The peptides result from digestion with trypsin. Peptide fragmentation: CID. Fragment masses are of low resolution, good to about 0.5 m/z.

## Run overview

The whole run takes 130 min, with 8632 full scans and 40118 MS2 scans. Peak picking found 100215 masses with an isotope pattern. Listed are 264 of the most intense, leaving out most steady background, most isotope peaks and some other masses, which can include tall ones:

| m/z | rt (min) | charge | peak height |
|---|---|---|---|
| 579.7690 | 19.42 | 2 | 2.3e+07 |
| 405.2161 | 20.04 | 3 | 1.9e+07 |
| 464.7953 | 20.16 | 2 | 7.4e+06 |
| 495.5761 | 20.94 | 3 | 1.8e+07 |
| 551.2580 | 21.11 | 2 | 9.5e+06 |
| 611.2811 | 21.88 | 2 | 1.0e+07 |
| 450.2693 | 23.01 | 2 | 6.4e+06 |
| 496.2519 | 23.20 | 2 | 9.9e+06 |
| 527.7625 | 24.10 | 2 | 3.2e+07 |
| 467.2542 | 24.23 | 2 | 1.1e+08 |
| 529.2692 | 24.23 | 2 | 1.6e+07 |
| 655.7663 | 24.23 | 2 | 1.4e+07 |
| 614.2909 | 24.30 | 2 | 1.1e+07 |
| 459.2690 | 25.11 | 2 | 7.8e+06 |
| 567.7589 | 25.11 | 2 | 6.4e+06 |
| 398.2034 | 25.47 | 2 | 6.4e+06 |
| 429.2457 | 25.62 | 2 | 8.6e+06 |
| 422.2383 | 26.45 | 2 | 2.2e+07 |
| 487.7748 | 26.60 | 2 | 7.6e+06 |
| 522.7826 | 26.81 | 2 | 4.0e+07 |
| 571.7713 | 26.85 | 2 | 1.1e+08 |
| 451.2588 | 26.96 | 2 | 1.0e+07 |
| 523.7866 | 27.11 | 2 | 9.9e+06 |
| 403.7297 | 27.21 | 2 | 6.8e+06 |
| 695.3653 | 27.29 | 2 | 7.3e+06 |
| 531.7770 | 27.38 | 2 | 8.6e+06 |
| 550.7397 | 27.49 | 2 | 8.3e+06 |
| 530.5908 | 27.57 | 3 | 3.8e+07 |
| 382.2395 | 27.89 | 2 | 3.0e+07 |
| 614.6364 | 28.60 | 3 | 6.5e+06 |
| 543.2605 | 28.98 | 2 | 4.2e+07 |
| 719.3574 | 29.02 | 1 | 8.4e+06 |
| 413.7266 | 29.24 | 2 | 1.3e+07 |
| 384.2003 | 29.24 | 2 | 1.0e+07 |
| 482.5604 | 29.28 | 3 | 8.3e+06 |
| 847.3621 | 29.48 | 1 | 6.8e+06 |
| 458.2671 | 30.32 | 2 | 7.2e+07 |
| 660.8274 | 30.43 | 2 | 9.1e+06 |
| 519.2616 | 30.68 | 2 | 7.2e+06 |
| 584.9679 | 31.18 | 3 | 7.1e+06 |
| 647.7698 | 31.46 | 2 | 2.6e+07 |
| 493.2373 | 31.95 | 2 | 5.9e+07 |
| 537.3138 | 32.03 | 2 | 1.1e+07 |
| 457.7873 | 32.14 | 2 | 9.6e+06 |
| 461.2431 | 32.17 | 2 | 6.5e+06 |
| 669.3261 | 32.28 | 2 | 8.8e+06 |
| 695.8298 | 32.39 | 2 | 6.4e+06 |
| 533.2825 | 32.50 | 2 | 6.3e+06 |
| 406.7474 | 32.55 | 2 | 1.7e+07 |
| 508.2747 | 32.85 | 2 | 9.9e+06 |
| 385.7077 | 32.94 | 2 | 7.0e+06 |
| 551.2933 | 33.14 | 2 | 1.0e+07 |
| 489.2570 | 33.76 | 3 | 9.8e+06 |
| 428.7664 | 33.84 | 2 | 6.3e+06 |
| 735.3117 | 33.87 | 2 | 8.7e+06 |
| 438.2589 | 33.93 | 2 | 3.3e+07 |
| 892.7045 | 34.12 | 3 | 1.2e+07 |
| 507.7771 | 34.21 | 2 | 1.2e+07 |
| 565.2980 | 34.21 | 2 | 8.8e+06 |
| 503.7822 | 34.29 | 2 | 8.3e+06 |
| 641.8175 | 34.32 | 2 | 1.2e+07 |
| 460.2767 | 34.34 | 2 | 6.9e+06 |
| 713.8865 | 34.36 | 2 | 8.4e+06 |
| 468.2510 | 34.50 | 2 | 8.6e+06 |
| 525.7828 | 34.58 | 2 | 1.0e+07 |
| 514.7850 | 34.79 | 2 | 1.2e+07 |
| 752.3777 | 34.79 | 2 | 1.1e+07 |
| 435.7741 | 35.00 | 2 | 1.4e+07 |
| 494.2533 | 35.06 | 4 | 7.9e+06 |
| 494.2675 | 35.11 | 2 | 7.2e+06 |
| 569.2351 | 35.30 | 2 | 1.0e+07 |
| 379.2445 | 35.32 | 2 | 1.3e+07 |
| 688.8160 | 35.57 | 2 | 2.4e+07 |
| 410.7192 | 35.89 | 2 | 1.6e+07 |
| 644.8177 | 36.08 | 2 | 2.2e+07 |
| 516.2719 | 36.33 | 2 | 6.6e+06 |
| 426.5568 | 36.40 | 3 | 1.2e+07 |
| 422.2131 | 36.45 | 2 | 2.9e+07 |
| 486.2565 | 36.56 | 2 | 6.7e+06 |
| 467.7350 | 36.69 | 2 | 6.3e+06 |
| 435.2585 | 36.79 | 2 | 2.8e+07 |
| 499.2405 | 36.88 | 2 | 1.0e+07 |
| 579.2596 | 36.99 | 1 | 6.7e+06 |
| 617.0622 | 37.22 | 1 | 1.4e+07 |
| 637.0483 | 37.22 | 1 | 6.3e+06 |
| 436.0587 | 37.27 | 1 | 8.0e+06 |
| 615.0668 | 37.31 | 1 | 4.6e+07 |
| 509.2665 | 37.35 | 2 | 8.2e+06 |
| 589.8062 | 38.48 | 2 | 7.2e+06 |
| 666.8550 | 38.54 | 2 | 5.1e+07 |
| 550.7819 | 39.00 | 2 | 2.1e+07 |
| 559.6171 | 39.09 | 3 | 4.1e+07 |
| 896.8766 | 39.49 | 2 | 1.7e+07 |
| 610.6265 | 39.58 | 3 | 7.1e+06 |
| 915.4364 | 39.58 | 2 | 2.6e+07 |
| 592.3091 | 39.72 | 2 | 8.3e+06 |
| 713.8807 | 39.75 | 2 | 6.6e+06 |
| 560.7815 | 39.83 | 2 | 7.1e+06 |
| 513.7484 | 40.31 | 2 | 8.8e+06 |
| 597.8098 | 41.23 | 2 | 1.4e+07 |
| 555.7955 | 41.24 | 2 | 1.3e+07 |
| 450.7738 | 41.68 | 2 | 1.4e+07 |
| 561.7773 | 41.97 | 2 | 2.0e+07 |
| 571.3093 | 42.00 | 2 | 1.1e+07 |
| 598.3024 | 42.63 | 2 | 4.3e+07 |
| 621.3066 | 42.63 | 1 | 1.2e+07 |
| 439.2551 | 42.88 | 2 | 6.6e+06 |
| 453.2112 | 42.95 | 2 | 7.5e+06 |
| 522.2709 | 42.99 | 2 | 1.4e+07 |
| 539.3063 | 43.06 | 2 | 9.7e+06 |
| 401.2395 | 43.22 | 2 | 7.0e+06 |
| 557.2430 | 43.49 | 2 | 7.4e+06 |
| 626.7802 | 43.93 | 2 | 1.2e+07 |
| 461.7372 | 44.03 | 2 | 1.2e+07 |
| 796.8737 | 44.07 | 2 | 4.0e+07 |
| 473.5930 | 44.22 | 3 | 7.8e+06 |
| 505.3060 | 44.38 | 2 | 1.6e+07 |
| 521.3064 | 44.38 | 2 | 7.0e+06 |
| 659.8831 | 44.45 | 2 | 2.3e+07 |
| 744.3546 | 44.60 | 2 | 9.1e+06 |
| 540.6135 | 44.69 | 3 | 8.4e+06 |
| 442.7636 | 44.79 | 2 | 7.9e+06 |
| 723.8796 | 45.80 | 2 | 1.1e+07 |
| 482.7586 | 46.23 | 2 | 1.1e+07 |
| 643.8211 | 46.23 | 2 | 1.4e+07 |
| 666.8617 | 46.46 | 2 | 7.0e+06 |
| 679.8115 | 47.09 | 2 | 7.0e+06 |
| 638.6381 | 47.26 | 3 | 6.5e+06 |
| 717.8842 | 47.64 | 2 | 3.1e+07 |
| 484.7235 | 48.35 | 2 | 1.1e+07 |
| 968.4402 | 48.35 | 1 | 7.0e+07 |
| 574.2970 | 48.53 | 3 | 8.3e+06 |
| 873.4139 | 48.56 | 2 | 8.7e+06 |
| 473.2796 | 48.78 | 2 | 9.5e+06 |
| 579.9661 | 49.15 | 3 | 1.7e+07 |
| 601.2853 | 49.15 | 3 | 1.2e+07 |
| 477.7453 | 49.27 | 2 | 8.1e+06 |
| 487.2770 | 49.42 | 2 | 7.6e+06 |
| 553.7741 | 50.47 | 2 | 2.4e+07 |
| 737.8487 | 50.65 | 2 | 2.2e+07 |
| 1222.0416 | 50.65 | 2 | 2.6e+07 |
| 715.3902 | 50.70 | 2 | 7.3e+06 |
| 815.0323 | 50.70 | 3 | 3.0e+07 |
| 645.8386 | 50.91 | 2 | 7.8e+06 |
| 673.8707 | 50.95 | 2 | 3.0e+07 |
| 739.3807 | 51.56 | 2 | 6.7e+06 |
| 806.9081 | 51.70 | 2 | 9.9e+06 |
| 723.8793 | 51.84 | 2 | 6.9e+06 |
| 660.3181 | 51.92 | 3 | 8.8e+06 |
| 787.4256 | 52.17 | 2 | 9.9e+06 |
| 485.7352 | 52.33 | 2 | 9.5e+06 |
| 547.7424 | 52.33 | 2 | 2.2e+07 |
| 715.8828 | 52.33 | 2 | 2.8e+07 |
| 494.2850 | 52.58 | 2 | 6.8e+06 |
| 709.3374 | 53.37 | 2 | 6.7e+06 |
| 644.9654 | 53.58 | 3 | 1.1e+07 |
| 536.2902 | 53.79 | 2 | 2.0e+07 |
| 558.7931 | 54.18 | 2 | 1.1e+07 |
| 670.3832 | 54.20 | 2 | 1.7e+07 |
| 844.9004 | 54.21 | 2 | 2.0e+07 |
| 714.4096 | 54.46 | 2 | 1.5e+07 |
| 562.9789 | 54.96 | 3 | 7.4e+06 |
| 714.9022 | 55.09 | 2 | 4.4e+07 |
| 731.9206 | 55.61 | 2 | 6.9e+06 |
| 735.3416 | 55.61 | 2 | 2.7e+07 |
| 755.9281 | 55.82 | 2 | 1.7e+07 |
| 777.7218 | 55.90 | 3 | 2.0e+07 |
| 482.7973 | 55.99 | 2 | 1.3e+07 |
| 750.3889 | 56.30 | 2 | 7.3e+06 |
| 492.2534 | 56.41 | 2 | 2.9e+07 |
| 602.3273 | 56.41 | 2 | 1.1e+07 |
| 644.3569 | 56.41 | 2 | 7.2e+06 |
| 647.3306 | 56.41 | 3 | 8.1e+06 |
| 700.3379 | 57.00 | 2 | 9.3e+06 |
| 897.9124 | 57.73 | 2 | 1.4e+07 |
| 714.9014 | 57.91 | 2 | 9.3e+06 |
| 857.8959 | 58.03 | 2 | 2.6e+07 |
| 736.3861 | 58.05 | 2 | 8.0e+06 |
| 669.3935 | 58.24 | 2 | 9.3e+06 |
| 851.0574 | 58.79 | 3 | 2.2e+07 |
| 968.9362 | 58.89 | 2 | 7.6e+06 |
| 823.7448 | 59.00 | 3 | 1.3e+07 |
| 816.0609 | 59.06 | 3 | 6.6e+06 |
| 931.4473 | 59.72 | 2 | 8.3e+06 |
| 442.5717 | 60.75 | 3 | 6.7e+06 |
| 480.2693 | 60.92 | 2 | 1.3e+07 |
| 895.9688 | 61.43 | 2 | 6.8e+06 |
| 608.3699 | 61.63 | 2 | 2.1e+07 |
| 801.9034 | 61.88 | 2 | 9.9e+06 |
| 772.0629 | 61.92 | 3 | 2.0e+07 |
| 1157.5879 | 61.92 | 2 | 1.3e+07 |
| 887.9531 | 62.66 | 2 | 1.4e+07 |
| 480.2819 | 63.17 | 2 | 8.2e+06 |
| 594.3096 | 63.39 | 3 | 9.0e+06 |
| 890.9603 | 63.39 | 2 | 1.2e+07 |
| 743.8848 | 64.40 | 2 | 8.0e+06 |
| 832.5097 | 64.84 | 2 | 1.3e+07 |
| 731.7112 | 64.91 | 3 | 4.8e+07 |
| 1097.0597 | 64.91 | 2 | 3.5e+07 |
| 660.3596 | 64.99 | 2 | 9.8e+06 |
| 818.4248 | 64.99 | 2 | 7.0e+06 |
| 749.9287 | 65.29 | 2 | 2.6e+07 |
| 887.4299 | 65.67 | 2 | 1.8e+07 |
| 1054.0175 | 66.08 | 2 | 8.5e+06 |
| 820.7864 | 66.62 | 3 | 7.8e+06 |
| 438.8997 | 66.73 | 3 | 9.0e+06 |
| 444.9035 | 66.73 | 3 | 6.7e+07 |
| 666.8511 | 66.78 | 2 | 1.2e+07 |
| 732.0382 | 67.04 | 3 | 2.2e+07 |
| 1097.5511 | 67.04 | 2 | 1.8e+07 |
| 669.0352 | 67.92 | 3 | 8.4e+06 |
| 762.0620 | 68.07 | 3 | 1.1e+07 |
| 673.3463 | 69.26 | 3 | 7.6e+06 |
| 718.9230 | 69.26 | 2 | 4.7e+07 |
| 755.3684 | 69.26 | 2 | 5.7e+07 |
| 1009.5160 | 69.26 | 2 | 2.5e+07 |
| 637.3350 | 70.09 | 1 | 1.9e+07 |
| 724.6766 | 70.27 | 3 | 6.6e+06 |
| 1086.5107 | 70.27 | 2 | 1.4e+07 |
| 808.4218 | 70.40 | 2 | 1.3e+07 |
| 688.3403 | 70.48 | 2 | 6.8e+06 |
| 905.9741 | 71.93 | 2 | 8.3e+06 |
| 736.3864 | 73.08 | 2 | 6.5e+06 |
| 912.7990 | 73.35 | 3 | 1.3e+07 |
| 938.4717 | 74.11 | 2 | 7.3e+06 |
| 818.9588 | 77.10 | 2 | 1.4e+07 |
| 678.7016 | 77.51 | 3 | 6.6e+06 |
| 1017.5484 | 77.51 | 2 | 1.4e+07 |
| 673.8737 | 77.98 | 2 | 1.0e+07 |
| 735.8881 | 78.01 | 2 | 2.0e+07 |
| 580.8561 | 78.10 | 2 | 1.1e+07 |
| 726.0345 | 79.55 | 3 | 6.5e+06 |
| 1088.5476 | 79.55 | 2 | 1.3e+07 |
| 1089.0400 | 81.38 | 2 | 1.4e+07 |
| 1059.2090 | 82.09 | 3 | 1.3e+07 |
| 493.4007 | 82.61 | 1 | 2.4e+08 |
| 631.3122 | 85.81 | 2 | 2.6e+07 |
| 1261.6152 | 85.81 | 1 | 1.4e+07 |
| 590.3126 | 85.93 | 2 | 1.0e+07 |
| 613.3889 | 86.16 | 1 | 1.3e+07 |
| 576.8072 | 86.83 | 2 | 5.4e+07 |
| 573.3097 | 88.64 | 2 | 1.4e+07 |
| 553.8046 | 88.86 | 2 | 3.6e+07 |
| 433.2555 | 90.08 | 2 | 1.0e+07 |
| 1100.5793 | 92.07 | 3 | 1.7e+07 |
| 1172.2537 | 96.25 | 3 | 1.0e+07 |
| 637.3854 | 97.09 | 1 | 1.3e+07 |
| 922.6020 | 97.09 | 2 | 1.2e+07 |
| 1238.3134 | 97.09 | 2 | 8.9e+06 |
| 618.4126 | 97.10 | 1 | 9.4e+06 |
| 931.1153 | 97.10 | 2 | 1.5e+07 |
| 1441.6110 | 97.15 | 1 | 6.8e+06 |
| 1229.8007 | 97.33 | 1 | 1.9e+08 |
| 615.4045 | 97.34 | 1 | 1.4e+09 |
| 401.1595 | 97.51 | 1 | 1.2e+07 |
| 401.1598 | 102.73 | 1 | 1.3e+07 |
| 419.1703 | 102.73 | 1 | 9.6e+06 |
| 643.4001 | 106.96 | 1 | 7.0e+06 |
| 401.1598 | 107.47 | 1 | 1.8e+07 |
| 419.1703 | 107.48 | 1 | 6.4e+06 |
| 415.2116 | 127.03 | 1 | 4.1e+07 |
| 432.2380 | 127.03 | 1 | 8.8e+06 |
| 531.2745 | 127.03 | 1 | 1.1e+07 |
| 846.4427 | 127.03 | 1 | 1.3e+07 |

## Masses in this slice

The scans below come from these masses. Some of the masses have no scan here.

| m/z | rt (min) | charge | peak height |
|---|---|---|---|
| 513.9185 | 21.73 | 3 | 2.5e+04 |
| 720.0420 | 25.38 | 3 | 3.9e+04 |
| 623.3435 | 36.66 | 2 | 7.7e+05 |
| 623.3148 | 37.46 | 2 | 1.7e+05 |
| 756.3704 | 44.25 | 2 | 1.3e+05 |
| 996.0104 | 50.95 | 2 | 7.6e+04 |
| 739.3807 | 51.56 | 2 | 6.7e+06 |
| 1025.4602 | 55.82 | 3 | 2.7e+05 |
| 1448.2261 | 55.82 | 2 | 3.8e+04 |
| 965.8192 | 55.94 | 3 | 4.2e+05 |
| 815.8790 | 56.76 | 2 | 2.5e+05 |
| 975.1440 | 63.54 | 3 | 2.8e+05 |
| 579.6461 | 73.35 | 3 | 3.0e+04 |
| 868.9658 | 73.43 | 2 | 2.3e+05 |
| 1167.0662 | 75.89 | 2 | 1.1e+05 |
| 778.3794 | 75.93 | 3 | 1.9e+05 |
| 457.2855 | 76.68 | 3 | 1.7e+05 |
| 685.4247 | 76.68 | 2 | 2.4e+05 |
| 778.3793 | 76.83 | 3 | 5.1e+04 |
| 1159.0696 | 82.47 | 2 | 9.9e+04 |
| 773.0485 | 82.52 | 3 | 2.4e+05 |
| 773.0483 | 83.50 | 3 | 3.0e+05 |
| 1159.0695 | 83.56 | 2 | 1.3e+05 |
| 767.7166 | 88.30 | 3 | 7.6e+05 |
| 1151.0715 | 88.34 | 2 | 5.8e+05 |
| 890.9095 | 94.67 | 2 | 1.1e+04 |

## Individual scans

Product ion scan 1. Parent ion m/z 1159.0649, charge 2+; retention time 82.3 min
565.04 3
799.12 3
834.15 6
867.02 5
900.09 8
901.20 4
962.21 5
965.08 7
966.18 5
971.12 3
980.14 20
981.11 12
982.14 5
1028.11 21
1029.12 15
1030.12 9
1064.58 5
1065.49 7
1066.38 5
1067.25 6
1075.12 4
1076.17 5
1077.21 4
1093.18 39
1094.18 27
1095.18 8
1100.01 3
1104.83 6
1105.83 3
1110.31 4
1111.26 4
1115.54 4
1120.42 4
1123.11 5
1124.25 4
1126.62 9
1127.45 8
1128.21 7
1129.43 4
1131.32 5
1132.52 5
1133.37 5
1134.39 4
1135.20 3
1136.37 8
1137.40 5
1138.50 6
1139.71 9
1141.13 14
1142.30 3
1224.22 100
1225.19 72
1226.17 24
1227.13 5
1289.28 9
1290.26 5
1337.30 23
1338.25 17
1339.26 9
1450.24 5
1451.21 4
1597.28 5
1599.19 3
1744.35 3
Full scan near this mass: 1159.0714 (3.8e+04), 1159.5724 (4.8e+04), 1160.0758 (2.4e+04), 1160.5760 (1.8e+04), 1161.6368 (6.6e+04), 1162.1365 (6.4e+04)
ID: LAMQEFM(ox)ILPVGATSFSEAMK
Posterior probability: 0.60
Lower-ranked matches: LAM(ox)QEFMILPVGATSFSEAMK, 0.40
Too few site-determining ions to place the modification firmly.
Explained peaks (top candidate):
1224.22  y12
1225.19  y12 iso1
1093.18  b9
1094.18  b9 iso1
1337.30  y13
1028.11  y10
980.14  b8
1338.25  y13 iso1
1029.12  y10 iso1
981.11  b8 iso1
1289.28  b11
900.09  y8
867.02  b7
1076.17  b9-NH3
962.21  b8-H2O
1290.26  b11 iso1
1075.12  b9-H2O
1077.21  b9-NH3 iso1
901.20  y8 iso1
971.12  y9
565.04  y5

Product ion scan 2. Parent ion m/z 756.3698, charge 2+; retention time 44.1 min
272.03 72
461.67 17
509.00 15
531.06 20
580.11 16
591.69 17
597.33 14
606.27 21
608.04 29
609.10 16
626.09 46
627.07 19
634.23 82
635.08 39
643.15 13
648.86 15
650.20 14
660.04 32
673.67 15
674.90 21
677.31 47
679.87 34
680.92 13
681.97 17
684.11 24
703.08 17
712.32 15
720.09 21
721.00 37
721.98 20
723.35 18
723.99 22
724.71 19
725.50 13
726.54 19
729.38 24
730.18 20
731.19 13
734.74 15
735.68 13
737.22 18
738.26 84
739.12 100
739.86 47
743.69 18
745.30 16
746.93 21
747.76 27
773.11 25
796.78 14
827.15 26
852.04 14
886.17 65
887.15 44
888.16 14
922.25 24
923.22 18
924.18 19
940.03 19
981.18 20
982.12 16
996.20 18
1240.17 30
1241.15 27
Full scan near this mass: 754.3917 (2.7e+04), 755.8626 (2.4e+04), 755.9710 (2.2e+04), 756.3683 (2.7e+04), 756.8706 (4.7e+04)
ID: EDPQGVLLESGDPR
Posterior probability: 0.90
Explained peaks:
739.12  b7
634.23  y12++
272.03  y2
886.17  y8
626.09  b6
887.15  y8 iso1
660.04  y6
1240.17  b12
608.04  b6-H2O
1241.15  b12 iso1
773.11  y7
981.18  b9
531.06  y5
627.07  b6 iso1
982.12  b9 iso1
509.00  b5-H2O
852.04  b8

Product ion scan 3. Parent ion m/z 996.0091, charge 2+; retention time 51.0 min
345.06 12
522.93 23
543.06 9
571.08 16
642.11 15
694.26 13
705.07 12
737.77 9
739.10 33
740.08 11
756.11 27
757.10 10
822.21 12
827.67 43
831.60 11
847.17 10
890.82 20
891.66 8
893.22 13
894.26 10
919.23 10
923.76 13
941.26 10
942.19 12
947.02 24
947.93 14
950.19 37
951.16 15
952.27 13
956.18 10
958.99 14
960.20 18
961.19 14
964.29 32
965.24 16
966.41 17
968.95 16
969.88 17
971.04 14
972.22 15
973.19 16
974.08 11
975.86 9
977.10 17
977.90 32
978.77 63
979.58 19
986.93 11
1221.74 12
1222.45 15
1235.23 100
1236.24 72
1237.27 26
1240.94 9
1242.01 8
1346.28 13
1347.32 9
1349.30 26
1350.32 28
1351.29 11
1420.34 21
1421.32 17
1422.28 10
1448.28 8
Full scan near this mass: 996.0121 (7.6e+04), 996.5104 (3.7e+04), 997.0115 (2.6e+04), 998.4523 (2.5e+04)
ID: SLEQIANPSSAAQYSVTPK
Posterior probability: 0.99
Explained peaks:
1235.23  y12
1236.24  y12 iso1
739.10  b7-NH3
964.29  y9
756.11  b7
1349.30  y13
1420.34  y14
1421.32  y14 iso1
571.08  b5
965.24  y9 iso1
642.11  b6
893.22  y8
694.26  y6
822.21  y7
345.06  y3
740.08  b7-NH3 iso1
986.93  prec-H2O++
757.10  b7 iso1
543.06  a5

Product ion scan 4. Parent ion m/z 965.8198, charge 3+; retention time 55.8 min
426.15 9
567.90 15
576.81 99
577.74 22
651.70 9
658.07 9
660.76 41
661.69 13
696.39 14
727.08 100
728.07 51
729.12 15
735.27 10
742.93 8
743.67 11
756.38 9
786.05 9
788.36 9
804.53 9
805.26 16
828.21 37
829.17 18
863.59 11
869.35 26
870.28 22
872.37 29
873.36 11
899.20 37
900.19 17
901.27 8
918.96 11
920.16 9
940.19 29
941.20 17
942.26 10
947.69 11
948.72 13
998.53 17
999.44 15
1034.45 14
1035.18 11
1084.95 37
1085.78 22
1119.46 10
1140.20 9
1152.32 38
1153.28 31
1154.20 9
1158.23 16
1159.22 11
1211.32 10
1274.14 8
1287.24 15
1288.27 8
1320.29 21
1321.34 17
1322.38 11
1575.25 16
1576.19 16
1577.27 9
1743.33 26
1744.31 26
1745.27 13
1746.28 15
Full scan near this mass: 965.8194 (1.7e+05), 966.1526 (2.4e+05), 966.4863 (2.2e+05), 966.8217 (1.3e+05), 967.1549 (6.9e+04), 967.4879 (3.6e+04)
ID: ISGVTAEGSGVTVEGC(cam)APAPGVATPPLADSK
Posterior probability: 0.90
Explained peaks:
727.08  y7
576.81  y12++
728.07  y7 iso1
660.76  y14++
1152.32  y12
828.21  y8
1084.95  b24++
899.20  y9
1153.28  y12 iso1
940.19  b11-H2O or b21-H2O++
872.37  b19++
869.35  y18++
1320.29  y14
829.17  y8 iso1
900.19  y9 iso1
1321.34  y14 iso1
998.53  y10 or b22++
805.26  y17++
1158.23  b13
1287.24  b14
1034.45  b23++
696.39  y15++
1159.22  b13 iso1
918.96  y19++
743.67  b16-H2O++
1119.46  y24++
658.07  b7
788.36  b17++
1274.14  b28++
1288.27  b14 iso1

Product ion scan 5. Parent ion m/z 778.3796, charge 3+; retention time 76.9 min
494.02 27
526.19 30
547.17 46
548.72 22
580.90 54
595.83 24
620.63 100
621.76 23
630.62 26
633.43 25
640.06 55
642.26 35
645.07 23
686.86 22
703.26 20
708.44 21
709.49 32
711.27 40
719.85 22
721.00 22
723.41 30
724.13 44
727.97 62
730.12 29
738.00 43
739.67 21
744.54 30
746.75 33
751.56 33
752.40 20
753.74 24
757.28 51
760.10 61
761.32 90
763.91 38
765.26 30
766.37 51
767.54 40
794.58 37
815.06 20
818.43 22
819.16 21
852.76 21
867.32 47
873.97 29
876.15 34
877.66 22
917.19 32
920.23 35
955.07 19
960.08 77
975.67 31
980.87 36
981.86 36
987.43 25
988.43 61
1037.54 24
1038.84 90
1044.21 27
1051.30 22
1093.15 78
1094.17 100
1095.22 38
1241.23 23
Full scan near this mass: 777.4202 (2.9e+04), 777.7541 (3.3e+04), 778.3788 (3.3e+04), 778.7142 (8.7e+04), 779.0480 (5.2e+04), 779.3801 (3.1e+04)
ID: LAMQEFM(ox)ILPVGATSFSEAM(ox)K
Posterior probability: 0.65
Lower-ranked matches: LAM(ox)QEFMILPVGATSFSEAM(ox)K, 0.30
Too few site-determining ions to place the modification firmly.
Explained peaks (top candidate):
1094.17  b20++
620.63  y12++
1093.15  b9
727.97  y6
760.10  b14++
580.90  y5
920.23  b17++
709.49  b13++
1044.21  y10
494.02  y4
595.83  b10++
645.07  b11++
719.85  b6
815.06  y7

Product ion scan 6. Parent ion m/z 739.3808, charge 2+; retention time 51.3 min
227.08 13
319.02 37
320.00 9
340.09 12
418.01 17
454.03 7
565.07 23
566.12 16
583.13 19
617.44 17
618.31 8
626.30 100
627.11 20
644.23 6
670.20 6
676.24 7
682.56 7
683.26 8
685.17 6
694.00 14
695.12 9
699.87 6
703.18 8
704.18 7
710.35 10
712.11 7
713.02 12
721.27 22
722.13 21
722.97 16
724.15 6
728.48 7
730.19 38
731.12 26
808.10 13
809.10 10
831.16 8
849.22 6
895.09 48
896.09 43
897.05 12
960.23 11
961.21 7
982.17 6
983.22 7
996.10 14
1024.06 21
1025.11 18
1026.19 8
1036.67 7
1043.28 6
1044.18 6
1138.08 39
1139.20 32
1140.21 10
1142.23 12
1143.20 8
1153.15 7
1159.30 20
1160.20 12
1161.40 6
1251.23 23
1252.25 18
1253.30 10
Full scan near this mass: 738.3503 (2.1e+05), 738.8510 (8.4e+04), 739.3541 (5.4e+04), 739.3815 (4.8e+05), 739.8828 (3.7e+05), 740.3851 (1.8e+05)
ID: LLLNESNEFVGDK
Posterior probability: 0.99
Explained peaks:
626.30  y11++
895.09  y8
1138.08  y10
730.19  prec-H2O++
319.02  y3
1139.20  y10 iso1
1251.23  y11
565.07  y5 or b5-H2O
1024.06  y9
1159.30  b10
583.13  b5
1252.25  y11 iso1
418.01  y4
694.00  y6
227.08  b2
808.10  y7
1142.23  b10-NH3
340.09  b3
1160.20  b10 iso1
1143.20  b10-NH3 iso1
676.24  y6-H2O
682.56  y12++
454.03  b4
1043.28  b9-NH3
670.20  b6

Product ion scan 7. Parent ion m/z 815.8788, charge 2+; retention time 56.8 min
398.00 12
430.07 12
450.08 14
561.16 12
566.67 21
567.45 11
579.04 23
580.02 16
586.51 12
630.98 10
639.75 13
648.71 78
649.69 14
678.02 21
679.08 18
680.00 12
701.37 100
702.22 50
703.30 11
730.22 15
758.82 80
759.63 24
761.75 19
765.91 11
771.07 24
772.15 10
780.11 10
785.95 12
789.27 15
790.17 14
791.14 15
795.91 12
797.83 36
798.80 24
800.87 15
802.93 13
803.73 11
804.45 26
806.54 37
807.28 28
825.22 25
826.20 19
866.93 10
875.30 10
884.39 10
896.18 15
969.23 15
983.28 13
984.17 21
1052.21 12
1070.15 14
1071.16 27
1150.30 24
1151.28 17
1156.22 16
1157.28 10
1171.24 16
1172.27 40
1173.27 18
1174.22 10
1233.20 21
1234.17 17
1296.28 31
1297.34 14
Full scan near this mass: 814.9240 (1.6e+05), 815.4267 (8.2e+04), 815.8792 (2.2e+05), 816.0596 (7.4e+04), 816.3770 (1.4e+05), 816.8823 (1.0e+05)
ID: NPGEYSSAFVEQFR
Posterior probability: 0.99
Explained peaks:
701.37  y12-H2O++
758.82  y13++
806.54  prec-H2O++
825.22  y6
579.04  y4
1233.20  y10
678.02  y5
1234.17  y10 iso1
896.18  y7
450.08  y3
1070.15  y9
983.28  y8
398.00  b4
1052.21  b10
561.16  b5 or y4-H2O
630.98  b6-NH3

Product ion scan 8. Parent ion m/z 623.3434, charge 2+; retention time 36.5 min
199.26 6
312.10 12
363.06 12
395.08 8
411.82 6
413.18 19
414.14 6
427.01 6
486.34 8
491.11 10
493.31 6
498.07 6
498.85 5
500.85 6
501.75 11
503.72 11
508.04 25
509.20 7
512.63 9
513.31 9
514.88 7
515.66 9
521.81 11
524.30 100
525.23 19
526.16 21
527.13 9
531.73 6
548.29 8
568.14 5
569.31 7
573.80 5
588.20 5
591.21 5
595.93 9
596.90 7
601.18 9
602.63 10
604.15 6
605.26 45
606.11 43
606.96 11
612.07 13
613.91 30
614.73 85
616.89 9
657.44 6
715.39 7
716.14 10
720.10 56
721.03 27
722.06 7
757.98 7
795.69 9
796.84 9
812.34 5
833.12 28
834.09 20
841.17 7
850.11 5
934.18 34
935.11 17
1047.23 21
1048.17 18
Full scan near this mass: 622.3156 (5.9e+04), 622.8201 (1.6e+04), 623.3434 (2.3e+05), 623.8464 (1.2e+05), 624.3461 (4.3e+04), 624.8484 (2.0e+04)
ID: VVLTIDNQSTR
Posterior probability: 0.99
Explained peaks:
524.30  y9++
720.10  y6
605.26  y5
934.18  y8
833.12  y7
721.03  y6 iso1
508.04  b5-H2O
526.16  b5
1047.23  y9
413.18  b4
935.11  y8 iso1
312.10  b3
363.06  y3
491.11  y4
527.13  b5 iso1
395.08  b4-H2O
509.20  b5-H2O iso1
414.14  b4 iso1
573.80  y10++
588.20  y5-NH3

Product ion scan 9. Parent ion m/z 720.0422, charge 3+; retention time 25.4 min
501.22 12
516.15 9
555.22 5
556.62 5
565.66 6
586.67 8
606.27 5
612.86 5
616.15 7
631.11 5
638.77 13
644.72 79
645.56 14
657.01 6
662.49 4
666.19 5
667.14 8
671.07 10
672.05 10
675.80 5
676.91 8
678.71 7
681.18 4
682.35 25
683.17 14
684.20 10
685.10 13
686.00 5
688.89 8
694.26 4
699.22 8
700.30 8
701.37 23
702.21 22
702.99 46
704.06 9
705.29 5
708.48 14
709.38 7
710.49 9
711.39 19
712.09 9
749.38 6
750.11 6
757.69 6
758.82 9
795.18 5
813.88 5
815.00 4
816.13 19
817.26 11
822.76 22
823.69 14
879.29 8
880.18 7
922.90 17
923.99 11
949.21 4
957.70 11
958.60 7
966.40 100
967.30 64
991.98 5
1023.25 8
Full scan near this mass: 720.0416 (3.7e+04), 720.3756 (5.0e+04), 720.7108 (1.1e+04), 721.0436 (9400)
ID: ILSSIEQKEEGKGNEQNVR
Posterior probability: 0.99
Explained peaks:
966.40  y17++
644.72  y17+++
822.76  y14++
922.90  y16++
501.22  y9++
516.15  y4
1023.25  y18++
700.30  b13++

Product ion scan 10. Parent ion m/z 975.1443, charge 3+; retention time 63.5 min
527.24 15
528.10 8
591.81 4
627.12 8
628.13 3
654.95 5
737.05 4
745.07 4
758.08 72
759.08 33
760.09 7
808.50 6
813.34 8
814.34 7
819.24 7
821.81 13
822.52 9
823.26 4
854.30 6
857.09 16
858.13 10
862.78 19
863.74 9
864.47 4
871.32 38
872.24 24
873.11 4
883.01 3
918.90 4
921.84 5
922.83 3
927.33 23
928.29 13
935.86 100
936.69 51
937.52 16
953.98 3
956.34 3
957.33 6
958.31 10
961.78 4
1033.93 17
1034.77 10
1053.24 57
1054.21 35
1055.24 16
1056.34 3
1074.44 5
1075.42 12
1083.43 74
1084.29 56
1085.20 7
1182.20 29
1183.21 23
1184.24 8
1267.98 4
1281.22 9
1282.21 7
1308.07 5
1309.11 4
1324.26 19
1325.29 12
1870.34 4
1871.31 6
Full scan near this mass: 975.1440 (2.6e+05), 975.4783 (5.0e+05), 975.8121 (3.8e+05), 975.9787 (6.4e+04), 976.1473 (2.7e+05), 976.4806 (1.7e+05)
ID: FNQPIFHC(cam)NNISGLVEPVVPENENR
Posterior probability: 0.90
Explained peaks:
935.86  b16++
1083.43  b19++
758.08  y6
1053.24  y9
871.32  b15++
1054.21  y9 iso1
759.08  y6 iso1
1182.20  y10
927.33  b16-NH3++ or b16-H2O++
1183.21  y10 iso1
862.78  b15-NH3++ or b15-H2O++
1033.93  b18++
857.09  y7
527.24  y9++
821.81  b14++
858.13  y7 iso1
1281.22  y11
1282.21  y11 iso1
1074.44  b19-H2O++
591.81  y10++
956.34  y8

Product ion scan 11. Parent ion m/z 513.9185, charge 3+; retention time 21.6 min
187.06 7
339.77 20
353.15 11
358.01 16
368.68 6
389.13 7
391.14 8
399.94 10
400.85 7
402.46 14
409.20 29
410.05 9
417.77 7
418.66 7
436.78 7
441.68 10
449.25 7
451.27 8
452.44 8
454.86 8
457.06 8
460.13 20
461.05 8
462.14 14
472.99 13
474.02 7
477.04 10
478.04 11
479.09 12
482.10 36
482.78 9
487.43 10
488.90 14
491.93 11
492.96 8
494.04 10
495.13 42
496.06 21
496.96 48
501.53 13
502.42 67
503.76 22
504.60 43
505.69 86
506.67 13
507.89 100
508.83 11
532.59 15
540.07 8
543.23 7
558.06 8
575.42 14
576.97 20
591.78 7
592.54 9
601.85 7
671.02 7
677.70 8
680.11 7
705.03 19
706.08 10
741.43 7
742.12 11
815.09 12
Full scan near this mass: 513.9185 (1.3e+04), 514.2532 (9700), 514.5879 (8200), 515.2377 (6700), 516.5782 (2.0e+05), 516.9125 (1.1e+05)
ID: NKDPPPSVQDATDR
Posterior probability: 0.99
Explained peaks:
507.89  prec-H2O+++
495.13  y9++
482.10  b9++
409.20  b8-H2O++
576.97  y5
705.03  y6
358.01  b3
575.42  b11++
402.46  y7++
462.14  y4
353.15  y6++
706.08  y6 iso1
391.14  y3
454.86  b4
543.23  y10++
591.78  y11++
368.68  b7++

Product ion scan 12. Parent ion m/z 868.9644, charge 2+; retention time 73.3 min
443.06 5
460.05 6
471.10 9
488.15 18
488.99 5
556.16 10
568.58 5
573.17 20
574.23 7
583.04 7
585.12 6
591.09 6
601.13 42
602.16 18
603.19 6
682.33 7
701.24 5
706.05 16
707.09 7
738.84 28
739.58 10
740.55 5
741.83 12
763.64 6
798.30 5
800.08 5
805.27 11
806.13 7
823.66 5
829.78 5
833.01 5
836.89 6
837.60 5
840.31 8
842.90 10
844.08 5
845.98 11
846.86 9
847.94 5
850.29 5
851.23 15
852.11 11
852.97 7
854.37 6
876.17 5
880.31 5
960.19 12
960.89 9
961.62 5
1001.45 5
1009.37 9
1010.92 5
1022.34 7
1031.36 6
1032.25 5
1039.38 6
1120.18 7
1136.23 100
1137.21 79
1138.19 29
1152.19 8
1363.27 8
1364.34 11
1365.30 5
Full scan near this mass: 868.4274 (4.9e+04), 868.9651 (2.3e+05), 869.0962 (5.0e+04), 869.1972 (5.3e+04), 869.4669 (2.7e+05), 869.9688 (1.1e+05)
ID: LFIGGLPYAVDDTSLR
Posterior probability: 0.99
Explained peaks:
1136.23  y10
1137.21  y10 iso1
601.13  b6
738.84  y14++
573.17  a6 or y5-H2O
488.15  b5
602.16  b6 iso1
706.05  y6
805.27  y7
583.04  b6-H2O
682.33  y13++
707.09  y6 iso1
1022.34  y9-NH3
806.13  y7 iso1
460.05  a5
591.09  y5
1031.36  b10
1039.38  y9
876.17  y8
568.58  y10++
488.99  b5 iso1

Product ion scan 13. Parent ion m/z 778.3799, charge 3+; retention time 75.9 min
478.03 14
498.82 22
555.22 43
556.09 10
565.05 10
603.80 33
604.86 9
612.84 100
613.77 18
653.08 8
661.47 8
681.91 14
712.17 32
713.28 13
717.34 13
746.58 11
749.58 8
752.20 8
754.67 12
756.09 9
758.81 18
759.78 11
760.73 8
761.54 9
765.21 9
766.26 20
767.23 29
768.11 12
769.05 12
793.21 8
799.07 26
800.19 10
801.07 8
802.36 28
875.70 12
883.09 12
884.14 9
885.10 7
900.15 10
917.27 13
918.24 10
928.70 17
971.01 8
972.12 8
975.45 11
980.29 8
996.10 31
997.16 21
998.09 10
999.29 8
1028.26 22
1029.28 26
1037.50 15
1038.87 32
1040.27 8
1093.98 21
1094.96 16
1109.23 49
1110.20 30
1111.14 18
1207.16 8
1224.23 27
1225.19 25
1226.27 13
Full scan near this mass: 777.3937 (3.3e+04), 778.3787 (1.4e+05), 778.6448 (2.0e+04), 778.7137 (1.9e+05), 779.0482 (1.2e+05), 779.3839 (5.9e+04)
ID: LAM(ox)QEFM(ox)ILPVGATSFSEAMK
Posterior probability: 0.99
Explained peaks:
612.84  y12++
1109.23  b9
555.22  b9++ or y11-H2O++
603.80  b10++
712.17  y6
996.10  b8
1110.20  b9 iso1
1224.23  y12
799.07  y7
1225.19  y12 iso1
1028.26  y10 or b19++
1093.98  b20++
997.16  b8 iso1
758.81  b14-H2O++
681.91  b12++
478.03  y4
713.28  y6 iso1
883.09  b7
800.19  y7 iso1
565.05  y5
900.15  y8
884.14  b7 iso1
653.08  b11++
1207.16  y12-NH3
971.01  y9

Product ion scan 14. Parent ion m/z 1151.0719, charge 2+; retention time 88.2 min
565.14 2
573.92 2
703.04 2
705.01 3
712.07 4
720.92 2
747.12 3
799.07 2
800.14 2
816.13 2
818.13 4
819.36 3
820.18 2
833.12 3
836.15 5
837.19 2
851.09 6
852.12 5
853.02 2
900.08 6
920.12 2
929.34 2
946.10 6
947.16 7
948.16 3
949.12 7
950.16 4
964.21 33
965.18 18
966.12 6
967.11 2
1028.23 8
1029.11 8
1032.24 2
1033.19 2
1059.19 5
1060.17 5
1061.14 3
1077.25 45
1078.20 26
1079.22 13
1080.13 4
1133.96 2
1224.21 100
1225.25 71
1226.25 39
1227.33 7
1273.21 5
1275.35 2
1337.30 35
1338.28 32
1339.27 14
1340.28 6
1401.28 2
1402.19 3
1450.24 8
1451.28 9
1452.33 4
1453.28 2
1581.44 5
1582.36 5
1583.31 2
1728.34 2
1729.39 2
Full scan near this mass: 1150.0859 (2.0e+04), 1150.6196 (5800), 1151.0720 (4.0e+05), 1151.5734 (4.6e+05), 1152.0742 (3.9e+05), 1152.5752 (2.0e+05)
Compared with scan 13, this peptide measures about 31.99 Da lighter. Shared peaks include scan 13's y5, y6, y7, y8 and y12. Moved by the same mass: that scan's b7 to 851.09, b8 to 964.21, b9 to 1077.25.
ID: LAMQEFMILPVGATSFSEAMK
Posterior probability: 0.99
Explained peaks:
1224.21  y12
1225.25  y12 iso1
1077.25  b9
1337.30  y13
964.21  b8
1338.28  y13 iso1
1078.20  b9 iso1
965.18  b8 iso1
1028.23  y10
947.16  b8-NH3
851.09  b7
946.10  b8-H2O
900.08  y8
1059.19  b9-H2O
712.07  y6
948.16  b8-NH3 iso1
833.12  b7-H2O
799.07  y7
565.14  y5
929.34  y17++
703.04  b6-NH3

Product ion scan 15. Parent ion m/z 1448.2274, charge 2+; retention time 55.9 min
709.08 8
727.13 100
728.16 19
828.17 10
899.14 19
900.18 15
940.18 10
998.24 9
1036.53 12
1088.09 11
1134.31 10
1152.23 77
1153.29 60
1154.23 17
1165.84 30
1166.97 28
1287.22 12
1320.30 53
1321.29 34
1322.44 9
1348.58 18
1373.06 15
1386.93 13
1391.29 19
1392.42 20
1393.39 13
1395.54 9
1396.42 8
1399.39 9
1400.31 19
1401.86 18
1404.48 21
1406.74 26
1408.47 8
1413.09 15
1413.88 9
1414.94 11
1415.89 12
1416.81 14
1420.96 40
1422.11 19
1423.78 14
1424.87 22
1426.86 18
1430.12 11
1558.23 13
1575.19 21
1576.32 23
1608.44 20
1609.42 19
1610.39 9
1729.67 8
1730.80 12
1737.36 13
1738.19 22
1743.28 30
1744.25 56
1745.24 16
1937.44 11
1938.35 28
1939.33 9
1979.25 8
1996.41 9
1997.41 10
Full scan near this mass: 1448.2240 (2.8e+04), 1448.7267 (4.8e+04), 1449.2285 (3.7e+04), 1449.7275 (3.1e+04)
The same neutral mass as scan 4, in a different charge state and at about the same time. The peaks in common include scan 4's b14, y7, y8, y9, y12 and y14.
ID: ISGVTAEGSGVTVEGC(cam)APAPGVATPPLADSK
Posterior probability: 0.90
Explained peaks:
727.13  y7
1152.23  y12
1153.29  y12 iso1
1320.30  y14
1321.29  y14 iso1
1608.44  y17
899.14  y9
728.16  y7 iso1
1391.29  y15 or y30++
1609.42  y17 iso1
1737.36  y18
1287.22  b14
940.18  b11-H2O
1134.31  y12-H2O
828.17  y8
998.24  y10
709.08  y7-H2O

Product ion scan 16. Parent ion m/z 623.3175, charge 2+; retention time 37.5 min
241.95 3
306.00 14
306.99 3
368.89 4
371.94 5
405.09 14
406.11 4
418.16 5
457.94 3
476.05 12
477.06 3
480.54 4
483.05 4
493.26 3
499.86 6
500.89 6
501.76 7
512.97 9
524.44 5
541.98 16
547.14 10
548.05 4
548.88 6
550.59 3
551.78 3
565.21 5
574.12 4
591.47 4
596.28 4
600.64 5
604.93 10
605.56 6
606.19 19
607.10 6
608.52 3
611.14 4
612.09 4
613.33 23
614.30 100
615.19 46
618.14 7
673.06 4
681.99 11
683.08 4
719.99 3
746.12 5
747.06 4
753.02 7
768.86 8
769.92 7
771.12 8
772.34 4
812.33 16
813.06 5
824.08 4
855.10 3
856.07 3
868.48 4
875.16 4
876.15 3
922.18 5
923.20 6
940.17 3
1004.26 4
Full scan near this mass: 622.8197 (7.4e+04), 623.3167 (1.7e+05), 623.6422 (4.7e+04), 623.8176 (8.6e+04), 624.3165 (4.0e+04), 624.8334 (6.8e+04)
ID: QLEEQAAAVMR
Posterior probability: 0.99
Explained peaks:
614.30  prec-H2O++
405.09  y3
306.00  y2
476.05  y4
547.14  y5
618.14  y6
923.20  b9-NH3
406.11  y3 iso1
548.05  y5 iso1
1004.26  y9
611.14  b5-NH3
483.05  b4-NH3
477.06  y4 iso1
241.95  b2

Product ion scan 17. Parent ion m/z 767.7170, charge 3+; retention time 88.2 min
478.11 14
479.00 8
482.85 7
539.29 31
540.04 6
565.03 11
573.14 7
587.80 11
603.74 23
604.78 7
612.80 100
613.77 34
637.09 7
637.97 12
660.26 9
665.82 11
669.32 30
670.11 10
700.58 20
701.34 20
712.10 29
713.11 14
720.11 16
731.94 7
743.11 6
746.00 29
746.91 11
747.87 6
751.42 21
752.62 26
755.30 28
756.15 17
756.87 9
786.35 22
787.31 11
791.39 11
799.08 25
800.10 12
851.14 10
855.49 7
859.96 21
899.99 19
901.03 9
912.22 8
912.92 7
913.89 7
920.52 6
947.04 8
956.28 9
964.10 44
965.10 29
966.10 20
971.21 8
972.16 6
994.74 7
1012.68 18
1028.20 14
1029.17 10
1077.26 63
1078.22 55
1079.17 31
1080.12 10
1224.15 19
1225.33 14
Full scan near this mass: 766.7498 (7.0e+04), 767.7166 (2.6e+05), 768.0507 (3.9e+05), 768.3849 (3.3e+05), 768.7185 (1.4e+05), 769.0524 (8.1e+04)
Same neutral mass as scan 14, at another charge and at about the same time. Recurring here: scan 14's b8, b9, y5, y6, y7, y8, y10 and y12.
ID: LAMQEFMILPVGATSFSEAMK
Posterior probability: 0.99
Explained peaks:
612.80  y12++
1077.26  b9
964.10  b8
539.29  b9++
669.32  y13++
965.10  b8 iso1
712.10  y6
799.08  y7
786.35  b15-H2O++
701.34  b13++
899.99  y8
1224.15  y12
720.11  b6
1225.33  y12 iso1
1028.20  y10
478.11  y4
713.11  y6 iso1
800.10  y7 iso1
565.03  y5
791.39  y15++
665.82  b12++
587.80  b10++
1029.17  y10 iso1
851.14  b7
901.03  y8 iso1
971.21  y9
912.22  b17++
947.04  b8-NH3
573.14  b5
637.09  b11++
972.16  y9 iso1

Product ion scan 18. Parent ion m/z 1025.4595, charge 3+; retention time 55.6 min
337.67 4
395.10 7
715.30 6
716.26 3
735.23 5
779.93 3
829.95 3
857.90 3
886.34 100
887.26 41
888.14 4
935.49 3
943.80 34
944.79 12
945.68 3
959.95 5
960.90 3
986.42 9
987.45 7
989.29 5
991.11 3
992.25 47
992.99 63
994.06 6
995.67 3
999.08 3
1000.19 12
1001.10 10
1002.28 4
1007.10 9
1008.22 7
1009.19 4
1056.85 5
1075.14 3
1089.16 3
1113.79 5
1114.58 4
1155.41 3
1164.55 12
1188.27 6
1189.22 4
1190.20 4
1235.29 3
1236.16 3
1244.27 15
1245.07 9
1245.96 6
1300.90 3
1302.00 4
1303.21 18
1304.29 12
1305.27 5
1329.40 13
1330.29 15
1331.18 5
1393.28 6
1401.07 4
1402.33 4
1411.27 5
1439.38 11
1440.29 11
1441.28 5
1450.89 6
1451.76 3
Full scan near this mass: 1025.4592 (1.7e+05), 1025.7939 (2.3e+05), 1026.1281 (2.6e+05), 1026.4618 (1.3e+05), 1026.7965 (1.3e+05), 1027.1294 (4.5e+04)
ID: no confident match

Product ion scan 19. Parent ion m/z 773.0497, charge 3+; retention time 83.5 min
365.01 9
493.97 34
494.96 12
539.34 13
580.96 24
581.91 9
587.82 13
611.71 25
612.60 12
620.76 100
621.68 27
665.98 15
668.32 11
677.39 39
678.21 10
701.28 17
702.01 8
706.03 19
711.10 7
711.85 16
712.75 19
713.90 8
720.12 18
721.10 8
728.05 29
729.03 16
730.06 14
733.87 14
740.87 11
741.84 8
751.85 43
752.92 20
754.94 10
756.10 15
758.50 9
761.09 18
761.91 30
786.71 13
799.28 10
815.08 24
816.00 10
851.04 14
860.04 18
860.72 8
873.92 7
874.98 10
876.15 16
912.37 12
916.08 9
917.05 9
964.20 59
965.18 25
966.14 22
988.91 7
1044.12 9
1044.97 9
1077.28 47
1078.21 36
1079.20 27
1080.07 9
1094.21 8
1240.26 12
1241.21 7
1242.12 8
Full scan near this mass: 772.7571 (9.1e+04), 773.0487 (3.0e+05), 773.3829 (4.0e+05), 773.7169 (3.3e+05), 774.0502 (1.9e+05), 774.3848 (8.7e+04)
Relative to scan 14, the neutral mass is about 16.00 Da heavier. Shared peaks include scan 14's b8 and b9. Moved by the same mass: that scan's y5 to 580.96, y6 to 728.05, y7 to 815.08, y8 to 916.08, y12 to 1240.26.
ID: LAMQEFMILPVGATSFSEAM(ox)K
Posterior probability: 0.99
Explained peaks:
620.76  y12++
964.20  b8
1077.28  b9
751.85  b14++
677.39  y13++
1078.21  b9 iso1
493.97  y4
728.05  y6
965.18  b8 iso1
815.08  y7
580.96  y5
720.12  b6
701.28  b13++
729.03  y6 iso1
733.87  y14++
587.82  b10++
912.37  b17++
1240.26  y12
494.96  y4 iso1
799.28  y15++
816.00  y7 iso1
581.91  y5 iso1
365.01  y3
916.08  y8
721.10  b6 iso1
702.01  b6-H2O
711.10  y6-NH3
1241.21  y12 iso1

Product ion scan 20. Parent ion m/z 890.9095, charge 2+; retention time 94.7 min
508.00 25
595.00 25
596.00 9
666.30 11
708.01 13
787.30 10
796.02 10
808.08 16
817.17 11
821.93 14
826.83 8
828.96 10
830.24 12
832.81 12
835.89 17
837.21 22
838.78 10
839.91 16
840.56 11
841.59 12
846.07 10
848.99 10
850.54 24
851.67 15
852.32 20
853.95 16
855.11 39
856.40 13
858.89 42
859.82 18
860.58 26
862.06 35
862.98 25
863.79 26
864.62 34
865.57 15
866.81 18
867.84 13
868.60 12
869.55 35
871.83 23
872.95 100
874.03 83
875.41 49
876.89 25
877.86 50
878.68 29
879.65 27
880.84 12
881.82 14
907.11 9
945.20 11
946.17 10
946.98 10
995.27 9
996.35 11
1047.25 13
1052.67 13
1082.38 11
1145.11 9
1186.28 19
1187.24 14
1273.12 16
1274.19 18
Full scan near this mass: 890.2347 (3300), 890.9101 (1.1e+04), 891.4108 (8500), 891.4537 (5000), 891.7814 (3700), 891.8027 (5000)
ID: (ac)-M(ox)EAIEELAQLSDSMR
Posterior probability: 0.90
Explained peaks:
508.00  y4
595.00  y5
1186.28  b10
881.82  prec-H2O++
1187.24  b10 iso1
708.01  y6
945.20  b8
907.11  y8
596.00  y5 iso1

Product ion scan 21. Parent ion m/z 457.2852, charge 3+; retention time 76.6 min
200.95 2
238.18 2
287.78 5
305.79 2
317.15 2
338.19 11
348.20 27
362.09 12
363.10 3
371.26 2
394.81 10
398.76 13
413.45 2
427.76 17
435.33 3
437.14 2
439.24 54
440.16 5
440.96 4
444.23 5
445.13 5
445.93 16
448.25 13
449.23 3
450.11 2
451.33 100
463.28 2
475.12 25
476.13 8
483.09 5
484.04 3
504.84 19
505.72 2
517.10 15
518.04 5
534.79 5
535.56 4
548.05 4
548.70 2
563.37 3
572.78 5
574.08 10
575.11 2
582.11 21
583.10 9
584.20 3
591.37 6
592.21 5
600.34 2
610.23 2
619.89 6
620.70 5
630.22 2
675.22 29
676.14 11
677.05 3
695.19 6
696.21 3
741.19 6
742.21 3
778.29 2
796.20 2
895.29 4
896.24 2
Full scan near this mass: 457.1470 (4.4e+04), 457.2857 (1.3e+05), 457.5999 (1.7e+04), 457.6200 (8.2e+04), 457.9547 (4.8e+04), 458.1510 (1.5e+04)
ID: LGIAQVLTVISQK
Posterior probability: 0.99
Explained peaks:
451.33  prec-H2O+++
439.24  b9-H2O++
675.22  y6
348.20  b7++
475.12  y4
582.11  b6
504.84  b10++
448.25  b9++
398.76  b8++
362.09  y3
338.19  y6++
676.14  y6 iso1
574.08  y5
394.81  y7++
583.10  b6 iso1
476.13  y4 iso1
695.19  b7
444.23  y8++
483.09  b5
895.29  b9
696.21  b7 iso1
363.10  y3 iso1
575.11  y5 iso1
796.20  b8
600.34  y11++
896.24  b9 iso1

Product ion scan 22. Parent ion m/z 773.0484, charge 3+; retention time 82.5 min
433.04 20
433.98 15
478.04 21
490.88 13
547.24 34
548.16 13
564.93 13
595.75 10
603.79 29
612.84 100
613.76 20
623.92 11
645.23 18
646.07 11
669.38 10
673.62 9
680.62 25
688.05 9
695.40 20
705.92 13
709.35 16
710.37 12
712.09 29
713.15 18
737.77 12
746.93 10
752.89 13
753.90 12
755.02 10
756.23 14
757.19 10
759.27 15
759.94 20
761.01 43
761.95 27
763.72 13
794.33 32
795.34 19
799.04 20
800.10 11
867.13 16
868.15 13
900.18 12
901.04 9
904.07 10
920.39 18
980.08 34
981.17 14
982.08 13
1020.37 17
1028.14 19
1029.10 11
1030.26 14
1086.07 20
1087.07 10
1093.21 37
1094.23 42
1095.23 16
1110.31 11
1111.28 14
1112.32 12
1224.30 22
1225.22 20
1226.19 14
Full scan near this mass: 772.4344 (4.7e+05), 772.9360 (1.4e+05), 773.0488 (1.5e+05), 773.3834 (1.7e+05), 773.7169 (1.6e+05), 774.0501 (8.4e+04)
ID: LAMQEFM(ox)ILPVGATSFSEAMK
Posterior probability: 0.45
Lower-ranked matches: LAM(ox)QEFMILPVGATSFSEAMK, 0.40
Too few site-determining ions to place the modification firmly.
Explained peaks (top candidate):
612.84  y12++
1093.21  b9
980.08  b8
547.24  b9++
794.33  b15-H2O++
712.09  y6
1224.30  y12
478.04  y4
799.04  y7
1225.22  y12 iso1
1028.14  y10
920.39  b17++
645.23  b11++
1020.37  b19++
709.35  b13++
867.13  b7
981.17  b8 iso1
564.93  y5
900.18  y8
800.10  y7 iso1
1029.10  y10 iso1
595.75  b10++
673.62  b12++
901.04  y8 iso1

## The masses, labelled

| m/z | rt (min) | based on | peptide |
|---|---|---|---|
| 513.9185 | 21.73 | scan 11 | NKDPPPSVQDATDR |
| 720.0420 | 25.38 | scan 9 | ILSSIEQKEEGKGNEQNVR |
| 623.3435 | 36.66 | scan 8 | VVLTIDNQSTR |
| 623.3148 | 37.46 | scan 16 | QLEEQAAAVMR |
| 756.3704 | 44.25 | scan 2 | EDPQGVLLESGDPR |
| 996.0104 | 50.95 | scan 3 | SLEQIANPSSAAQYSVTPK |
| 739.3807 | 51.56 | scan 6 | LLLNESNEFVGDK |
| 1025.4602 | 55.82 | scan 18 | unassigned |
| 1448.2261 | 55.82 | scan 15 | ISGVTAEGSGVTVEGC(cam)APAPGVATPPLADSK |
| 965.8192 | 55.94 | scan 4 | ISGVTAEGSGVTVEGC(cam)APAPGVATPPLADSK |
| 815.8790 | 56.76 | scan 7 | NPGEYSSAFVEQFR |
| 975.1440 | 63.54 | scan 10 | FNQPIFHC(cam)NNISGLVEPVVPENENR |
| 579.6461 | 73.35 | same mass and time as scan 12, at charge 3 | LFIGGLPYAVDDTSLR |
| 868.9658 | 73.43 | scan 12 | LFIGGLPYAVDDTSLR |
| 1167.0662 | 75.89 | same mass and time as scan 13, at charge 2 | LAM(ox)QEFM(ox)ILPVGATSFSEAMK |
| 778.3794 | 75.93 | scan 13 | LAM(ox)QEFM(ox)ILPVGATSFSEAMK |
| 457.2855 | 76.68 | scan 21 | LGIAQVLTVISQK |
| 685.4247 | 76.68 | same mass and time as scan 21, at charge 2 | LGIAQVLTVISQK |
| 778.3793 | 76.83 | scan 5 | LAMQEFM(ox)ILPVGATSFSEAM(ox)K (site uncertain) |
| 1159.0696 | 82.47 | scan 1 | LAMQEFM(ox)ILPVGATSFSEAMK (site uncertain) |
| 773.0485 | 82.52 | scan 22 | LAMQEFM(ox)ILPVGATSFSEAMK (site uncertain) |
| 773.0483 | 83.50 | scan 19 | LAMQEFMILPVGATSFSEAM(ox)K |
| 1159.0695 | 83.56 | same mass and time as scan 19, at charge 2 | LAMQEFMILPVGATSFSEAM(ox)K |
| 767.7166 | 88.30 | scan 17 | LAMQEFMILPVGATSFSEAMK |
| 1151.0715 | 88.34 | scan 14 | LAMQEFMILPVGATSFSEAMK |
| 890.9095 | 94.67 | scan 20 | (ac)-M(ox)EAIEELAQLSDSMR |